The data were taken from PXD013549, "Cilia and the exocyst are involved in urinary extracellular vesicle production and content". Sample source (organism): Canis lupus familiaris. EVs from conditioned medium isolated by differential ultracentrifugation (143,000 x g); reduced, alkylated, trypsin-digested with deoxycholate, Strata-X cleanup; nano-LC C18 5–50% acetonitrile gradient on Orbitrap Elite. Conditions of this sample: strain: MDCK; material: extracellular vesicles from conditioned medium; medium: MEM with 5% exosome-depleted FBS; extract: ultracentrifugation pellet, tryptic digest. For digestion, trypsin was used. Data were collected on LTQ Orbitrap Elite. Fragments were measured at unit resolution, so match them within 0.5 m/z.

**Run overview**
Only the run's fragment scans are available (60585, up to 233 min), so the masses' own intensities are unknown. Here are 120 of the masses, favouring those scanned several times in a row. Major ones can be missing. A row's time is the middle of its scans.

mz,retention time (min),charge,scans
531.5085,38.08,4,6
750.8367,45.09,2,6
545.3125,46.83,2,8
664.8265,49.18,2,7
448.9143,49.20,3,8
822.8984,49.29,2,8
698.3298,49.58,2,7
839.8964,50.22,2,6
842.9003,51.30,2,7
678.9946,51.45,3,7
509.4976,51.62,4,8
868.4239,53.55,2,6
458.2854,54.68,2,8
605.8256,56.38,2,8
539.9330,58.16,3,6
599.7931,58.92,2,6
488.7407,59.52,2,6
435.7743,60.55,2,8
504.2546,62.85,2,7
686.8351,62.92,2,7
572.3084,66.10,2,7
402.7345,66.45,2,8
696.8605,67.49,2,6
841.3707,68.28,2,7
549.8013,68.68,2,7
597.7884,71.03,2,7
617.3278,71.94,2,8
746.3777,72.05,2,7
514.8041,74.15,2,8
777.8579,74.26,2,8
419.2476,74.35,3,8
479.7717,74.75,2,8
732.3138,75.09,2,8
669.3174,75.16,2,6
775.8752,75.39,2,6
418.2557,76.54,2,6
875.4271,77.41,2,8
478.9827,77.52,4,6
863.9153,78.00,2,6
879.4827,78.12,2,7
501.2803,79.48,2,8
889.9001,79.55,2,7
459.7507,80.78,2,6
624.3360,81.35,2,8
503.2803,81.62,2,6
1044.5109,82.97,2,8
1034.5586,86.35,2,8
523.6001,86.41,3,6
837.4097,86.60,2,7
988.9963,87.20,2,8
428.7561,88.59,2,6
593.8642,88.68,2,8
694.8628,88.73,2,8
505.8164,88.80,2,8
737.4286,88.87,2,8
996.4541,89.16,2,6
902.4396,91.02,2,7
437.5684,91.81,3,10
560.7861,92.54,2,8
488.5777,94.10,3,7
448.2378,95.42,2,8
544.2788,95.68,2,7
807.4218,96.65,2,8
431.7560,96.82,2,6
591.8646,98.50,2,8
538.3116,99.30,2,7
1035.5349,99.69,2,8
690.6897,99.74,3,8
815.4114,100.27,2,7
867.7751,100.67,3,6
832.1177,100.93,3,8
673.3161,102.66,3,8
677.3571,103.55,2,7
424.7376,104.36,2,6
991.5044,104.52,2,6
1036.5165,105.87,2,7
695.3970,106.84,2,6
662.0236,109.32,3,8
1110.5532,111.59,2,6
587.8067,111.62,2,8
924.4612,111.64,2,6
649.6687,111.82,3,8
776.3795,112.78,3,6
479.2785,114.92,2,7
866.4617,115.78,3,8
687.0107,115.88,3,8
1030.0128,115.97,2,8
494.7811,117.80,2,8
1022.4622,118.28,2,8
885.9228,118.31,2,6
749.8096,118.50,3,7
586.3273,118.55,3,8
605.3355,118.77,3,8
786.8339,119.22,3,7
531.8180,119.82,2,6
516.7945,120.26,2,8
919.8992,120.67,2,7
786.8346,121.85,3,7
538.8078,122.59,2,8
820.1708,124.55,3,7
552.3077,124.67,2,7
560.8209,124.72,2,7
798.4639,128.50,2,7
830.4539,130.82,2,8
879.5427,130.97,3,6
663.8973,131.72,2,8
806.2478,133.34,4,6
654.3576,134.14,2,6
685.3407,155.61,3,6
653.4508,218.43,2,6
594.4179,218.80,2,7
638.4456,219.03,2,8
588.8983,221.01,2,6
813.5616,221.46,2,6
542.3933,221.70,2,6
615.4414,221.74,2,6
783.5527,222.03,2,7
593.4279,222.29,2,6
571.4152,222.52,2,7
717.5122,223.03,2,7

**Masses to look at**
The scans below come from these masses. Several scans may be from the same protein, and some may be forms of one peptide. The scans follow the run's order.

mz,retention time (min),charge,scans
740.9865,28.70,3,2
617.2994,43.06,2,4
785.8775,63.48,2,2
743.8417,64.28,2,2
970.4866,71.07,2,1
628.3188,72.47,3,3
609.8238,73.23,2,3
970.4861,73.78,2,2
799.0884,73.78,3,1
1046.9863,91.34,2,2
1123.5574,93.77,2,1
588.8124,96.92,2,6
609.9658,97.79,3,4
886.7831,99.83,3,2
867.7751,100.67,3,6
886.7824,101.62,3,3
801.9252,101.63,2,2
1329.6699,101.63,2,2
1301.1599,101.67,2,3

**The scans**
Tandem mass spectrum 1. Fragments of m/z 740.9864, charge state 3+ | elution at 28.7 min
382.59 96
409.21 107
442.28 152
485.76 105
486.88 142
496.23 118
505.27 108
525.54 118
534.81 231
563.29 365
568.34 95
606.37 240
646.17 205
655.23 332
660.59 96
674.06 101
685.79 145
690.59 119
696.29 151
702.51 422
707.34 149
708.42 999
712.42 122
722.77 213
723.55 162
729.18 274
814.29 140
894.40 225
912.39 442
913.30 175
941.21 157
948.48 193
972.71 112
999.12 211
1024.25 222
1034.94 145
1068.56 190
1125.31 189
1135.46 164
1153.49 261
Sequence: HSTPSNSSNPSGPPS(ph)PNSPHR
Confidence: high, 95%
Source protein: Serine/threonine-protein kinase MRCK beta (CDC42BPB, A0A8C0S663)
Assignments:
- 409.21: y3
- 485.76: y9-H3PO4^2+
- 496.23: y4
- 505.27: b10^2+
- 534.81: y9^2+
- 563.29: y10^2+
- 568.34: b12-H2O^2+
- 655.23: y12^2+
- 707.34: y6
- 708.42: precursor-H3PO4^3+
- 712.42: y13^2+
- 814.29: b17-H3PO4^2+
- 894.40: b9-H2O
- 912.39: b9
- 913.30: b9 iso1
- 948.48: y18^2+
- 999.12: y19^2+
- 1024.25: b20^2+
- 1068.56: y9
- 1135.46: b12-H2O
- 1153.49: b12

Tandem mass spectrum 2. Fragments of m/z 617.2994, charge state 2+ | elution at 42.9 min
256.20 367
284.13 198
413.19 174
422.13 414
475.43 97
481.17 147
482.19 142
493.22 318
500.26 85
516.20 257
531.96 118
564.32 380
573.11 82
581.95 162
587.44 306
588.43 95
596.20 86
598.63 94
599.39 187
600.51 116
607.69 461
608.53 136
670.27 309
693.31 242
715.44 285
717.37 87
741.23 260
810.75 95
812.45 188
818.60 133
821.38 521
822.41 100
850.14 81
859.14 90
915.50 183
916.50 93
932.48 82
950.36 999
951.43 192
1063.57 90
Sequence: (cam)-LLEQEAASC(cam)R
Confidence: high, 85%
Source protein: Collagen alpha-1(XVIII) chain (A0A8C0MMP1)
Assignments:
- 256.20: a2
- 284.13: b2
- 413.19: b3
- 422.13: y3
- 493.22: y4
- 564.32: y5
- 670.27: b5
- 693.31: y6
- 741.23: b6
- 812.45: b7
- 821.38: y7
- 822.41: y7 iso1
- 950.36: y8
- 951.43: y8 iso1
- 1063.57: y9

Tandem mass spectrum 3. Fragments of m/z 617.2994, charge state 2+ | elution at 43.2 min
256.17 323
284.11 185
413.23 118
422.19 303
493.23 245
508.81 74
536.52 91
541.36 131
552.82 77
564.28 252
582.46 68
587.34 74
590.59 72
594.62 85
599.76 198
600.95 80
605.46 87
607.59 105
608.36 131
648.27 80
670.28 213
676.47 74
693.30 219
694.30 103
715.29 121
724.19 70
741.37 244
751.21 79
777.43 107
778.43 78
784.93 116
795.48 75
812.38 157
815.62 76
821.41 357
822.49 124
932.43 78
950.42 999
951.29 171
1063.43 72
Same precursor as scan 2 and at about the same time. Recurring here: that scan's b7, y3, y4, y5, y6, y7, y8 and y9.
Sequence: (cam)-LLEQEAASC(cam)R
Confidence: high, 85%
Source protein: Collagen alpha-1(XVIII) chain (A0A8C0MMP1)
Assignments:
- 256.17: a2
- 284.11: b2
- 413.23: b3
- 422.19: y3
- 493.23: y4
- 541.36: b4
- 564.28: y5
- 608.36: precursor-H2O^2+
- 670.28: b5
- 693.30: y6
- 694.30: y6 iso1
- 741.37: b6
- 795.48: b7-NH3
- 812.38: b7
- 821.41: y7
- 822.49: y7 iso1
- 932.43: y8-H2O
- 950.42: y8
- 951.29: y8 iso1
- 1063.43: y9

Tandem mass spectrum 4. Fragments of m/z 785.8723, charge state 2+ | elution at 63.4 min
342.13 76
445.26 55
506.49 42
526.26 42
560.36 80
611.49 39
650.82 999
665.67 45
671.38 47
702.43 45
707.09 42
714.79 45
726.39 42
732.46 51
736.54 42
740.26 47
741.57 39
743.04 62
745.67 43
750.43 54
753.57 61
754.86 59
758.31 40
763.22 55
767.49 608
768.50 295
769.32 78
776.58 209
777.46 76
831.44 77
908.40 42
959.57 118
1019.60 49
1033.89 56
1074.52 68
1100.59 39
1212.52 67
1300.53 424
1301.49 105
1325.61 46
Sequence: AAGAPEDGAEDEVLAR
Confidence: very high, 99%
Source protein: Tubulin-specific chaperone D (TBCD, A0A8C0NW79)
Assignments:
- 342.13: y3-NH3
- 650.82: y12^2+
- 702.43: y6
- 714.79: y14^2+
- 740.26: b9
- 750.43: y15^2+
- 776.58: precursor-H2O^2+
- 831.44: y7
- 959.57: y9
- 1074.52: y10
- 1212.52: b13
- 1300.53: y12
- 1301.49: y12 iso1
- 1325.61: b14

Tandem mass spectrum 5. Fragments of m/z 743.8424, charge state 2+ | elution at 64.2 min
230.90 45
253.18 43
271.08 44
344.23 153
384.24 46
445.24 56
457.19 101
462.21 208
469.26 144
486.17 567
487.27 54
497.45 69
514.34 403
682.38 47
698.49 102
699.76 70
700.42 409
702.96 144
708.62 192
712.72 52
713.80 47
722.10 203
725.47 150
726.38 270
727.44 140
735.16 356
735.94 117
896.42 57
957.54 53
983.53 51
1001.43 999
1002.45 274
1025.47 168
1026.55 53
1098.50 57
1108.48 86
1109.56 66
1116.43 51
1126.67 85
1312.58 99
Sequence: RLTDSYC(cam)ETWR
Confidence: very high, 99%
Source protein: Collagen alpha-1(XVIII) chain (A0A8C0MMP1)
Assignments:
- 253.18: b2-NH3
- 344.23: y2-NH3
- 445.24: y3-NH3
- 462.21: y3
- 469.26: b4-NH3
- 486.17: b4
- 487.27: b4 iso1
- 735.16: precursor-H2O^2+
- 983.53: y7-H2O
- 1001.43: y7
- 1002.45: y7 iso1
- 1025.47: b8
- 1026.55: b8 iso1
- 1108.48: b9-H2O
- 1116.43: y8
- 1126.67: b9
- 1312.58: b10

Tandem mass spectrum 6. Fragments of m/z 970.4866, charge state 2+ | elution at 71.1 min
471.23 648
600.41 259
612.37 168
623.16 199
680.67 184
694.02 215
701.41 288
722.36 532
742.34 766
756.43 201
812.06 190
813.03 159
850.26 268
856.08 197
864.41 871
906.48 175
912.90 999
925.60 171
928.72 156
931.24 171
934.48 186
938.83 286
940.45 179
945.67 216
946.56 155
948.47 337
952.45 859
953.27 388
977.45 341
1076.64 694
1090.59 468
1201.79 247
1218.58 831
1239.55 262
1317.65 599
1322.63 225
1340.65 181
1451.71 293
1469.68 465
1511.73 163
Sequence: DGQQH(cam)VQLLYTEPGAAR
Confidence: moderate, 75%
Source protein: Collagen alpha-1(XVIII) chain (A0A8C0MMP1), if the peptide is right
Assignments:
- 471.23: y5
- 600.41: y6
- 623.16: b5
- 701.41: y7
- 722.36: b6
- 756.43: y13^2+
- 850.26: b7
- 864.41: y8
- 912.90: y16^2+
- 977.45: y9
- 1076.64: b9
- 1090.59: y10
- 1218.58: y11
- 1239.55: b10
- 1317.65: y12
- 1322.63: b11-H2O
- 1340.65: b11
- 1451.71: b12-H2O
- 1469.68: b12
- 1511.73: y13

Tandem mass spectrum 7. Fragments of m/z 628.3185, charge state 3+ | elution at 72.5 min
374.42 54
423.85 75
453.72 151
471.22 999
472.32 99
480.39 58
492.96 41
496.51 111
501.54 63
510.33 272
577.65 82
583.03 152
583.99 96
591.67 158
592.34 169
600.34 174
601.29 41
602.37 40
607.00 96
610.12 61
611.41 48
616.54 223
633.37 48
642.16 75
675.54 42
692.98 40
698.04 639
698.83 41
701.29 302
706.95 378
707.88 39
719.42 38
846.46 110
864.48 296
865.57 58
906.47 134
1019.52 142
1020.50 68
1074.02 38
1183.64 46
Sequence: DGQQHVQLLYTEPGAAR
Confidence: high, 90%
Source protein: Collagen alpha-1(XVIII) chain (A0A8C0MMP1)
Assignments:
- 423.85: y8-H2O^2+
- 453.72: b8^2+
- 471.22: y5
- 472.32: y5 iso1
- 480.39: y9-H2O^2+
- 510.33: b9^2+
- 583.03: b10-H2O^2+
- 591.67: b10^2+
- 600.34: y6
- 601.29: y6 iso1
- 610.12: y11^2+
- 633.37: b11-H2O^2+
- 698.04: b12-H2O^2+
- 701.29: y7
- 706.95: b12^2+
- 864.48: y8
- 865.57: y8 iso1
- 906.47: b8
- 1019.52: b9
- 1020.50: b9 iso1

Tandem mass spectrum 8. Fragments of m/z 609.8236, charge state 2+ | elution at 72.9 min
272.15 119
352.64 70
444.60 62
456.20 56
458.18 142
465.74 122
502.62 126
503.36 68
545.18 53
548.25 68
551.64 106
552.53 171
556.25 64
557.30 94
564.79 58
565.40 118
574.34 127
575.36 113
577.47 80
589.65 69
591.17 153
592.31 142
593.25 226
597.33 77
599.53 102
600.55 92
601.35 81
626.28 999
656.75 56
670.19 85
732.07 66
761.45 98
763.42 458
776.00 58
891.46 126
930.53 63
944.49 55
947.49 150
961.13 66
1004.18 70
Sequence: DVLQHPAWPR
Confidence: very high, 99%
Source protein: Collagen alpha-1(XVIII) chain (A0A8C0MMP1)
Assignments:
- 272.15: y2
- 456.20: b4
- 458.18: y3
- 552.53: y9^2+
- 593.25: b5
- 626.28: y5
- 761.45: b7
- 763.42: y6
- 891.46: y7
- 930.53: b8-NH3
- 947.49: b8

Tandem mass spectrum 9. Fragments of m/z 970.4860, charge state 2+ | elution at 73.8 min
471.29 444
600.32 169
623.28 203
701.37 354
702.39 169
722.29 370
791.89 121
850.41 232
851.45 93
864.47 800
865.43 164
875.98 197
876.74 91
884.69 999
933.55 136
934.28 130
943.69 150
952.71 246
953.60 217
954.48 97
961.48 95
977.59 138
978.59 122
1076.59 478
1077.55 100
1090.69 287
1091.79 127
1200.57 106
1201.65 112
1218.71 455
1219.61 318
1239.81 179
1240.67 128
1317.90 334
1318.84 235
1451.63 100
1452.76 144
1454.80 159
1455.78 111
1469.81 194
Compared with scan 7, the neutral mass is about 57.02 Da heavier. Recurring here: that scan's y5, y6, y7 and y8. Moved by the same mass: scan 7's b9 to 1076.59.
Sequence: (cam)-DGQQHVQLLYTEPGAAR
Confidence: low, 55%
Also possible: D(cam)GQQHVQLLYTEPGAAR - very low, 15%
Source protein: Collagen alpha-1(XVIII) chain (A0A8C0MMP1), if the peptide is right
Assignments (first sequence):
- 471.29: y5
- 600.32: y6
- 623.28: b5
- 701.37: y7
- 702.39: y7 iso1
- 722.29: b6
- 791.89: y14^2+
- 850.41: b7
- 851.45: b7 iso1
- 864.47: y8
- 865.43: y8 iso1
- 884.69: y16^2+
- 961.48: precursor-H2O^2+
- 977.59: y9
- 1076.59: b9
- 1077.55: b9 iso1
- 1090.69: y10
- 1091.79: y10 iso1
- 1201.65: y11-NH3
- 1218.71: y11
- 1219.61: y11 iso1
- 1317.90: y12
- 1318.84: y12 iso1
- 1451.63: b12-H2O
- 1452.76: b12-NH3
- 1454.80: y13
- 1455.78: y13 iso1
- 1469.81: b12

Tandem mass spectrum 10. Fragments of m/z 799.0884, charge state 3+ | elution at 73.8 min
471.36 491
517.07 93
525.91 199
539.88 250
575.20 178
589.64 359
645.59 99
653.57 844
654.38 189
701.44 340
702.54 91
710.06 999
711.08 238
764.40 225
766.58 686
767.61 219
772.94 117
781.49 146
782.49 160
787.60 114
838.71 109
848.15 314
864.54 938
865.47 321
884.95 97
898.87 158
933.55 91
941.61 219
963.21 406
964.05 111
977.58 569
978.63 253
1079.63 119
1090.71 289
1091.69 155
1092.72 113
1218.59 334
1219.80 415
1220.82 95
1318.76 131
Against scan 7, the neutral mass is about 512.31 Da heavier. Recurring here: scan 7's y5, y7 and y8. Moved by the same mass, divided by the ion's charge: scan 7's b8^2+ to 710.06 (b13^2+ here), b9^2+ to 766.58 (b14^2+ here), b10^2+ to 848.15 (b15^2+ here), b12^2+ to 963.21 (b17^2+ here).
Sequence: LSGVRDGQQHVQLLYTEPGAAR
Confidence: high, 90%
Source protein: Collagen alpha-1(XVIII) chain (A0A8C0MMP1)
Assignments:
- 471.36: y5
- 539.88: b10^2+
- 589.64: b11^2+
- 653.57: b12^2+
- 701.44: y7
- 702.54: y7 iso1
- 710.06: b13^2+
- 766.58: b14^2+
- 848.15: b15^2+
- 864.54: y8
- 865.47: y8 iso1
- 884.95: y16^2+
- 898.87: b16^2+
- 941.61: b9
- 963.21: b17^2+
- 977.58: y9
- 978.63: y9 iso1
- 1090.71: y10
- 1091.69: y10 iso1
- 1218.59: y11

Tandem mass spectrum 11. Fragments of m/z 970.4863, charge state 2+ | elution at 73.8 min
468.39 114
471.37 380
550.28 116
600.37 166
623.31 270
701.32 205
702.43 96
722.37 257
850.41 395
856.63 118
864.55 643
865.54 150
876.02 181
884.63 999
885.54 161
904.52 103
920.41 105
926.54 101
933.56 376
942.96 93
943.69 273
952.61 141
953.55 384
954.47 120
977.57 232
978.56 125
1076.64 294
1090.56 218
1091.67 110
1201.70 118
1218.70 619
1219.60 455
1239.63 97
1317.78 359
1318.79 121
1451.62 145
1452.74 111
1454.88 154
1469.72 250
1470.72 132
Sequence: (cam)-DGQQHVQLLYTEPGAAR
Confidence: low, 45%
Also possible: D(cam)GQQHVQLLYTEPGAAR - very low, 25%
Source protein: Collagen alpha-1(XVIII) chain (A0A8C0MMP1), if the peptide is right
Assignments (first sequence):
- 471.37: y5
- 600.37: y6
- 623.31: b5
- 701.32: y7
- 702.43: y7 iso1
- 722.37: b6
- 850.41: b7
- 864.55: y8
- 865.54: y8 iso1
- 884.63: y16^2+
- 977.57: y9
- 978.56: y9 iso1
- 1076.64: b9
- 1090.56: y10
- 1091.67: y10 iso1
- 1201.70: y11-NH3
- 1218.70: y11
- 1219.60: y11 iso1
- 1239.63: b10
- 1317.78: y12
- 1318.79: y12 iso1
- 1454.88: y13
- 1469.72: b12
- 1470.72: b12 iso1

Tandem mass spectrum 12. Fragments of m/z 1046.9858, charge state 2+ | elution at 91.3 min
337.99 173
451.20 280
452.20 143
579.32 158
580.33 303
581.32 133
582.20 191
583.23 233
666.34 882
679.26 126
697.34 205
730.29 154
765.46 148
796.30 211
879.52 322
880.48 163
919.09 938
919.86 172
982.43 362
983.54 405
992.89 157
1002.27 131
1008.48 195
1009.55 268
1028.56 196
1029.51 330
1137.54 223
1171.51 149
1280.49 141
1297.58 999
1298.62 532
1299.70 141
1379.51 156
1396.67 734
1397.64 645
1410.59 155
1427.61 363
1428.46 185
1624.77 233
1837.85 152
Sequence: AGGAPDEVVC(cam)EENVSQIYR
Confidence: very high, 99%
Source protein: Tubulin-specific chaperone D (TBCD, A0A8C0NW79)
Assignments:
- 337.99: y2
- 451.20: b6-H2O or y3
- 579.32: y4
- 580.33: b7-H2O
- 581.32: b7-H2O iso1
- 666.34: y5
- 679.26: b8-H2O
- 697.34: b8
- 765.46: y6
- 796.30: b9
- 879.52: y7
- 880.48: y7 iso1
- 919.09: y15^2+
- 1008.48: y8
- 1137.54: y9
- 1280.49: y10-NH3
- 1297.58: y10
- 1298.62: y10 iso1
- 1396.67: y11
- 1397.64: y11 iso1
- 1410.59: b14-NH3
- 1427.61: b14
- 1428.46: b14 iso1
- 1624.77: y13

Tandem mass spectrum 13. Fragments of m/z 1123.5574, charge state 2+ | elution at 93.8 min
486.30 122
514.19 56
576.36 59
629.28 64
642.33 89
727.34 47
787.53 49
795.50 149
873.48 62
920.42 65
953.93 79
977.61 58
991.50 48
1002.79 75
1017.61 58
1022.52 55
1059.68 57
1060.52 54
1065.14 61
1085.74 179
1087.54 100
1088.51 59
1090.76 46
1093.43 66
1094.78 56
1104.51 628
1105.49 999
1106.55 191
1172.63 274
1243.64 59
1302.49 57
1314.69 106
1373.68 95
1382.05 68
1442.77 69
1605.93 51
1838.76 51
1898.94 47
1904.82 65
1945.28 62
Sequence: IDGQLNYQAASPDEGALVSAAR
Confidence: high, 90%
Source protein: Phospholipid-transporting ATPase (ATP8B1, A0A8C0RZS9)
Assignments:
- 486.30: y5-NH3
- 787.53: b7-NH3
- 873.48: y9
- 1085.74: y11
- 1172.63: y12
- 1243.64: y13
- 1314.69: y14
- 1373.68: b13
- 1442.77: y15
- 1605.93: y16

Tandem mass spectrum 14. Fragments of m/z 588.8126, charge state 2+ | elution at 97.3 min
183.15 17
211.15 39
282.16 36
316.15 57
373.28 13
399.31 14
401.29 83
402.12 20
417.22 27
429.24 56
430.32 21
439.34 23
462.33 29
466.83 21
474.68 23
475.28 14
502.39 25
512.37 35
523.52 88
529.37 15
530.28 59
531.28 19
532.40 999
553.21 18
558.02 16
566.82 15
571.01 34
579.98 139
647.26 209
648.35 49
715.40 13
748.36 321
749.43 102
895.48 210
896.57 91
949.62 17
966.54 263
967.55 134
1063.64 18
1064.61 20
Sequence: LPAFTGQWTR
Confidence: very high, 99%
Source protein: Collagen alpha-1(XVIII) chain (A0A8C0MMP1)
Assignments:
- 183.15: a2
- 211.15: b2
- 282.16: b3
- 401.29: a4
- 429.24: b4
- 430.32: b4 iso1
- 439.34: y7-H2O^2+
- 462.33: y3
- 502.39: a5
- 512.37: b5-H2O
- 523.52: y9-H2O^2+
- 530.28: b5
- 531.28: b5 iso1
- 532.40: y9^2+
- 579.98: precursor-H2O^2+
- 647.26: y5
- 648.35: y5 iso1
- 715.40: b7
- 748.36: y6
- 749.43: y6 iso1
- 895.48: y7
- 896.57: y7 iso1
- 966.54: y8
- 967.55: y8 iso1

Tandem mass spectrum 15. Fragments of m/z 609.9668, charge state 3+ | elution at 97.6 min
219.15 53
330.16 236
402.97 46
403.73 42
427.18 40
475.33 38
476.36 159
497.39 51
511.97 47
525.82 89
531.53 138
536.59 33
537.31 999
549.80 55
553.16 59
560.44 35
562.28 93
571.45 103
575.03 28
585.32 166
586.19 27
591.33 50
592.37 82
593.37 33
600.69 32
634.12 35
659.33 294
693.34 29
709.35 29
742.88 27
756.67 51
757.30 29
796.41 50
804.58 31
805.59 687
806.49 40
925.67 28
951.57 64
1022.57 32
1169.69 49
Sequence: FAPPVHEPFFPSGENR
Confidence: very high, 99%
Source protein: Phospholipid-transporting ATPase (ATP8B1, A0A8C0RZS9)
Assignments:
- 219.15: b2
- 330.16: y6^2+
- 475.33: y4
- 511.97: b9^2+
- 525.82: y9^2+
- 537.31: y14^3+
- 562.28: y5
- 585.32: b10^2+
- 634.12: b11^2+
- 659.33: y6
- 796.41: y14-H2O^2+
- 805.59: y14^2+
- 1022.57: b9
- 1169.69: b10

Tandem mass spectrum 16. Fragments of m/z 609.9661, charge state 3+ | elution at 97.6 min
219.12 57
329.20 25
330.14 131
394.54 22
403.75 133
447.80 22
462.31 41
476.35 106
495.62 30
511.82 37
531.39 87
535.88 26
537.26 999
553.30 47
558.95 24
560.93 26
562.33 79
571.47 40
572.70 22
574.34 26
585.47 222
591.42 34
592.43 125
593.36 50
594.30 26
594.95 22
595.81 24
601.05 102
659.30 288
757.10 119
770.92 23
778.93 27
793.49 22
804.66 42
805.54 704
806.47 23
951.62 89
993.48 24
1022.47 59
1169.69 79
Same precursor as scan 15 and at about the same time. Recurring here: scan 15's b9^2+, b10, b10^2+, y5, y6, y6^2+, y14^2+ and y14^3+.
Sequence: FAPPVHEPFFPSGENR
Confidence: high, 90%
Source protein: Phospholipid-transporting ATPase (ATP8B1, A0A8C0RZS9)
Assignments:
- 219.12: b2
- 330.14: y6^2+
- 403.75: y7^2+
- 511.82: b9^2+
- 531.39: y14-H2O^3+
- 537.26: y14^3+
- 562.33: y5
- 585.47: b10^2+
- 659.30: y6
- 757.10: y13^2+
- 805.54: y14^2+
- 1022.47: b9
- 1169.69: b10

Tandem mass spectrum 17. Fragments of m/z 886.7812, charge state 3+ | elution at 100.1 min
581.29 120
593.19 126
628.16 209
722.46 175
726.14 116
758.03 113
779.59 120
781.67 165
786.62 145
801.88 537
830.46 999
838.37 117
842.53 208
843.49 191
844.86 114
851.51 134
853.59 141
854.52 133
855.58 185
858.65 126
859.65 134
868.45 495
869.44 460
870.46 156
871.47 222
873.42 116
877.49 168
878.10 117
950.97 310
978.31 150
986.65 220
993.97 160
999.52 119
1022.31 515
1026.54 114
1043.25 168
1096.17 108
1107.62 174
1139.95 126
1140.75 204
Sequence: GTDNEVAALQPPVVQLH(cam)EGNPYPR
Confidence: very low, 25%
Also possible: GTDNEVAALQPPVVQLHE(cam)GNPYPR - very low, 10%
Source protein: Collagen alpha-1(XVIII) chain (A0A8C0MMP1), if the peptide is right
Assignments (first sequence):
- 830.46: y14^2+
- 871.47: b9
- 950.97: y16^2+
- 986.65: y17^2+
- 999.52: b10
- 1022.31: y18^2+
- 1026.54: y8

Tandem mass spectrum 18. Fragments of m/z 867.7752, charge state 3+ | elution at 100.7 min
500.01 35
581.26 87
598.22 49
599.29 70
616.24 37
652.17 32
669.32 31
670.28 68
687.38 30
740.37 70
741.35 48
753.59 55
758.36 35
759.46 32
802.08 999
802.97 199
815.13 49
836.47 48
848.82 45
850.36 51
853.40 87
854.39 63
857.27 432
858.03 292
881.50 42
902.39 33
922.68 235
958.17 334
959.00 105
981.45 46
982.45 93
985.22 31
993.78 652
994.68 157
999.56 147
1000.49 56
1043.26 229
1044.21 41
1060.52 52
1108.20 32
Sequence: GTDNEVAALQPPVVQLHEGNPYPR
Confidence: high, 90%
Source protein: Collagen alpha-1(XVIII) chain (A0A8C0MMP1)
Assignments:
- 598.22: b6-H2O
- 599.29: b6-NH3
- 616.24: b6
- 669.32: b7-H2O
- 670.28: b7-NH3
- 740.37: b8-H2O
- 753.59: y13^2+
- 758.36: b8
- 802.08: y14^2+
- 853.40: b9-H2O
- 922.68: y16^2+
- 958.17: y17^2+
- 981.45: b10-H2O
- 982.45: b10-NH3
- 993.78: y18^2+
- 999.56: b10
- 1000.49: b10 iso1
- 1043.26: y19^2+

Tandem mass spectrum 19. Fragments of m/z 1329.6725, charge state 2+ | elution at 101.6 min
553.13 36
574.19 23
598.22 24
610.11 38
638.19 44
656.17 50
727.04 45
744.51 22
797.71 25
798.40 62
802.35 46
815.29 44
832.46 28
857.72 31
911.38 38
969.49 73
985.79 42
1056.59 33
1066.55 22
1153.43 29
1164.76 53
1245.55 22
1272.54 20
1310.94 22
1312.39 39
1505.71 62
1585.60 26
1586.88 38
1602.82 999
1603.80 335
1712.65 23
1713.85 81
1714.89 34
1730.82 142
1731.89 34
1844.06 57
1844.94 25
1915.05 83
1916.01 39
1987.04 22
Sequence: (cam)-GTDNEVAALQPPVVQLHEGNPYPR
Confidence: very low, 30%
Also possible: GTD(cam)NEVAALQPPVVQLHEGNPYPR - very low, 5%
Source protein: Collagen alpha-1(XVIII) chain (A0A8C0MMP1), if the peptide is right
Assignments (first sequence):
- 574.19: b5
- 656.17: b6-NH3
- 798.40: b8-NH3
- 832.46: y7
- 911.38: b9-NH3
- 969.49: y8
- 1056.59: b10
- 1153.43: b11
- 1164.76: y21^2+
- 1505.71: y13
- 1602.82: y14
- 1603.80: y14 iso1
- 1713.85: y15-NH3
- 1714.89: y15-NH3 iso1
- 1730.82: y15
- 1731.89: y15 iso1
- 1844.06: y16
- 1844.94: y16 iso1
- 1915.05: y17
- 1916.01: y17 iso1

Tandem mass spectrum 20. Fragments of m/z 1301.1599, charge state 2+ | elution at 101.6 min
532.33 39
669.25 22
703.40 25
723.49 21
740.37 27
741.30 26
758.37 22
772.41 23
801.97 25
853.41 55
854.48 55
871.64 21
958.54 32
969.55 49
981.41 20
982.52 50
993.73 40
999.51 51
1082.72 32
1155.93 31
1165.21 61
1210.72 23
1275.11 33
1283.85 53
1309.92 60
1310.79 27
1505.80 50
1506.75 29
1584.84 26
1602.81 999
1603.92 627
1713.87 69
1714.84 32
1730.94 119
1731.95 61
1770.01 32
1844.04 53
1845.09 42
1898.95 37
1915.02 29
Same neutral mass as scan 18, in a different charge state. Recurring here: that scan's b8, b10, y14^2+ and y18^2+.
Sequence: GTDNEVAALQPPVVQLHEGNPYPR
Confidence: very high, 99%
Source protein: Collagen alpha-1(XVIII) chain (A0A8C0MMP1)
Assignments:
- 532.33: y4
- 669.25: b7-H2O
- 703.40: y6
- 740.37: b8-H2O
- 758.37: b8
- 801.97: y14^2+
- 853.41: b9-H2O
- 854.48: b9-NH3
- 969.55: y8
- 981.41: b10-H2O
- 982.52: b10-NH3
- 993.73: y18^2+
- 999.51: b10
- 1082.72: y9
- 1210.72: y10
- 1505.80: y13
- 1506.75: y13 iso1
- 1584.84: y14-H2O
- 1602.81: y14
- 1603.92: y14 iso1
- 1713.87: y15-NH3
- 1714.84: y15-NH3 iso1
- 1730.94: y15
- 1731.95: y15 iso1
- 1770.01: b17
- 1844.04: y16
- 1845.09: y16 iso1
- 1898.95: b18
- 1915.02: y17

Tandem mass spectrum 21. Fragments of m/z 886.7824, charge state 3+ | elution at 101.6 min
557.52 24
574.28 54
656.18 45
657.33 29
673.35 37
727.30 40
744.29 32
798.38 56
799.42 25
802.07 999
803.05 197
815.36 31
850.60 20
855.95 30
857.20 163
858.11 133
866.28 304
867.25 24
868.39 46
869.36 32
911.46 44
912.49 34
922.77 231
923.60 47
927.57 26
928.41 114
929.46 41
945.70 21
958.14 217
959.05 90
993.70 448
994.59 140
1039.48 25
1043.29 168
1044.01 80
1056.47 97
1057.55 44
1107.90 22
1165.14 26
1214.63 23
Sequence: (cam)-GTDNEVAALQPPVVQLHEGNPYPR
Confidence: very low, 20%
Also possible: GTD(cam)NEVAALQPPVVQLHEGNPYPR - very low, 10%
Source protein: Collagen alpha-1(XVIII) chain (A0A8C0MMP1), if the peptide is right
Assignments (first sequence):
- 574.28: b5
- 656.18: b6-NH3
- 673.35: b6
- 727.30: b7-NH3
- 744.29: b7
- 798.38: b8-NH3
- 799.42: b8-NH3 iso1
- 802.07: y14^2+
- 857.20: y15-H2O^2+
- 866.28: y15^2+
- 911.46: b9-NH3
- 922.77: y16^2+
- 928.41: b9
- 929.46: b9 iso1
- 958.14: y17^2+
- 993.70: y18^2+
- 1039.48: b10-NH3
- 1043.29: y19^2+
- 1056.47: b10
- 1057.55: b10 iso1
- 1107.90: y20^2+

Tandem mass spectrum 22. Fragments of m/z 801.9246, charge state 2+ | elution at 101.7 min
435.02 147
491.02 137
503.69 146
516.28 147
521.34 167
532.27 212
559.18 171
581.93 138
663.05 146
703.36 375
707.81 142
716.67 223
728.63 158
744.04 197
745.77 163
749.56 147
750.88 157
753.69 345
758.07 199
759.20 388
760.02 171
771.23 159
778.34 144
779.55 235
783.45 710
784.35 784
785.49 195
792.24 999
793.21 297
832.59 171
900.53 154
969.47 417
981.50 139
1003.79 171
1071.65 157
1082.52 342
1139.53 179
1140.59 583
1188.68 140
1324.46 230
Relative to scan 20, the neutral mass is about 998.47 Da lighter. The peaks in common include that scan's y4, y6, y8 and y9. Shifted by that mass: that scan's b18 to 900.53 (b8 here).
Sequence: PPVVQLHEGNPYPR
Confidence: very high, 99%
Source protein: Collagen alpha-1(XVIII) chain (A0A8C0MMP1)
Assignments:
- 521.34: b5
- 532.27: y4
- 703.36: y6
- 753.69: y13^2+
- 900.53: b8
- 969.47: y8
- 1071.65: b10
- 1082.52: y9

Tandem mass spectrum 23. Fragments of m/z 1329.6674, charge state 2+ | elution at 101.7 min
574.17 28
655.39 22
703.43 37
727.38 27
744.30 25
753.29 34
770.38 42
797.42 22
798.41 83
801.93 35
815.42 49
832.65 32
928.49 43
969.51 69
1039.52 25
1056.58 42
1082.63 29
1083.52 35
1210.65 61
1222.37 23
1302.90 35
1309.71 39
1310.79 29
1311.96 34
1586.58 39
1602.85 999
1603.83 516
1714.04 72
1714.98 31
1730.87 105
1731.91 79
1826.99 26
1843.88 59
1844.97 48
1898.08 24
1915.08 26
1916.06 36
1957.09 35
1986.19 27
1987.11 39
Against scan 20, the neutral mass is about 57.01 Da heavier. Shared peaks include scan 20's y8, y9, y10, y14, y14^2+, y15, y16 and y17. Shifted by that mass: scan 20's b10 to 1056.58.
Sequence: (cam)-GTDNEVAALQPPVVQLHEGNPYPR
Confidence: low, 55%
Also possible: GTD(cam)NEVAALQPPVVQLHEGNPYPR - very low, 5%; GTDNE(cam)VAALQPPVVQLHEGNPYPR - very low, 5%
Source protein: Collagen alpha-1(XVIII) chain (A0A8C0MMP1), if the peptide is right
Assignments (first sequence):
- 574.17: b5
- 655.39: b6-H2O
- 703.43: y6
- 727.38: b7-NH3
- 744.30: b7
- 797.42: b8-H2O
- 798.41: b8-NH3
- 801.93: y14^2+
- 928.49: b9
- 969.51: y8
- 1039.52: b10-NH3
- 1056.58: b10
- 1082.63: y9
- 1210.65: y10
- 1222.37: y22^2+
- 1309.71: y11
- 1310.79: y11 iso1
- 1602.85: y14
- 1603.83: y14 iso1
- 1714.04: y15-NH3
- 1714.98: y15-NH3 iso1
- 1730.87: y15
- 1731.91: y15 iso1
- 1843.88: y16
- 1844.97: y16 iso1
- 1898.08: y17-NH3
- 1915.08: y17
- 1916.06: y17 iso1
- 1986.19: y18
- 1987.11: y18 iso1

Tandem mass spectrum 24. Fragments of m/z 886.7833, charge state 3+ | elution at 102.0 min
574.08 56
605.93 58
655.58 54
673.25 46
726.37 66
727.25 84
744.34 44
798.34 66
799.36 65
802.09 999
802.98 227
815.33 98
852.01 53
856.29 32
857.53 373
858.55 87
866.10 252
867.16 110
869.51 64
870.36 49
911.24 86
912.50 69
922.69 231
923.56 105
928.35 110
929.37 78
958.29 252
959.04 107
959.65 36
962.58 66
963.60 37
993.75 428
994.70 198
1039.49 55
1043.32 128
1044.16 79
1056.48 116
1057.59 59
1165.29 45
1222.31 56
Sequence: (cam)-GTDNEVAALQPPVVQLHEGNPYPR
Confidence: very low, 25%
Also possible: GTD(cam)NEVAALQPPVVQLHEGNPYPR - very low, 5%
Source protein: Collagen alpha-1(XVIII) chain (A0A8C0MMP1), if the peptide is right
Assignments (first sequence):
- 574.08: b5
- 605.93: y10^2+
- 673.25: b6
- 726.37: b7-H2O
- 727.25: b7-NH3
- 744.34: b7
- 798.34: b8-NH3
- 802.09: y14^2+
- 866.10: y15^2+
- 922.69: y16^2+
- 928.35: b9
- 929.37: b9 iso1
- 958.29: y17^2+
- 993.75: y18^2+
- 1039.49: b10-NH3
- 1043.32: y19^2+
- 1056.48: b10
- 1057.59: b10 iso1
- 1222.31: y22^2+

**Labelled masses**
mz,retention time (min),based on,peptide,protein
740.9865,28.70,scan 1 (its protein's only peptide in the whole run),HSTPSNSSNPSGPPS(ph)PNSPHR,CDC42BPB (rests on one peptide)
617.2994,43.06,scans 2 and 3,(cam)-LLEQEAASC(cam)R,Collagen alpha-1(XVIII) chain (A0A8C0MMP1)
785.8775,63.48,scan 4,AAGAPEDGAEDEVLAR,TBCD
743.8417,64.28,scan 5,RLTDSYC(cam)ETWR,Collagen alpha-1(XVIII) chain (A0A8C0MMP1)
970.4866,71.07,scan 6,DGQQH(cam)VQLLYTEPGAAR (uncertain),"Collagen alpha-1(XVIII) chain (A0A8C0MMP1), if the peptide is right"
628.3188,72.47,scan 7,DGQQHVQLLYTEPGAAR,Collagen alpha-1(XVIII) chain (A0A8C0MMP1)
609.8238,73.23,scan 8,DVLQHPAWPR,Collagen alpha-1(XVIII) chain (A0A8C0MMP1)
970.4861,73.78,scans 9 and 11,(cam)-DGQQHVQLLYTEPGAAR (uncertain),"Collagen alpha-1(XVIII) chain (A0A8C0MMP1), if the peptide is right"
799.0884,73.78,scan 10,LSGVRDGQQHVQLLYTEPGAAR,Collagen alpha-1(XVIII) chain (A0A8C0MMP1)
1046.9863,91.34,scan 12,AGGAPDEVVC(cam)EENVSQIYR,TBCD
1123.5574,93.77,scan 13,IDGQLNYQAASPDEGALVSAAR,ATP8B1
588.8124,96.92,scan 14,LPAFTGQWTR,Collagen alpha-1(XVIII) chain (A0A8C0MMP1)
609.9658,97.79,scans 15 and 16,FAPPVHEPFFPSGENR,ATP8B1
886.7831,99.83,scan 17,GTDNEVAALQPPVVQLH(cam)EGNPYPR (only a guess),"Collagen alpha-1(XVIII) chain (A0A8C0MMP1), if the peptide is right"
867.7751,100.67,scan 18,GTDNEVAALQPPVVQLHEGNPYPR,Collagen alpha-1(XVIII) chain (A0A8C0MMP1)
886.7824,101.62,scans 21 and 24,(cam)-GTDNEVAALQPPVVQLHEGNPYPR (only a guess),"Collagen alpha-1(XVIII) chain (A0A8C0MMP1), if the peptide is right"
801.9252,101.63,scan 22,PPVVQLHEGNPYPR,Collagen alpha-1(XVIII) chain (A0A8C0MMP1)
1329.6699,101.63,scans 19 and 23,(cam)-GTDNEVAALQPPVVQLHEGNPYPR (uncertain),"Collagen alpha-1(XVIII) chain (A0A8C0MMP1), if the peptide is right"
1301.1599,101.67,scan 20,GTDNEVAALQPPVVQLHEGNPYPR,Collagen alpha-1(XVIII) chain (A0A8C0MMP1)

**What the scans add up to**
- Scans 2, 3, 5, 7, 8, 10, 14, 18, 20 and 22: 8 peptides of Collagen alpha-1(XVIII) chain (A0A8C0MMP1). These scans cover residues 539-560, 569-578, 1456-1479, 1641-1650, 1663-1673 and 1691-1700 of its 1718 residues. Scans 6, 9, 11, 17, 19, 21, 23 and 24 may belong here too.
- Scans 4 and 12: 2 peptides of Tubulin-specific chaperone D (TBCD, A0A8C0NW79). These scans cover residues 8-23 and 987-1005 of its 1366 residues.
- Scans 13, 15 and 16: 2 peptides of Phospholipid-transporting ATPase (ATP8B1, A0A8C0RZS9). These scans cover residues 559-580 and 799-814 of its 1267 residues.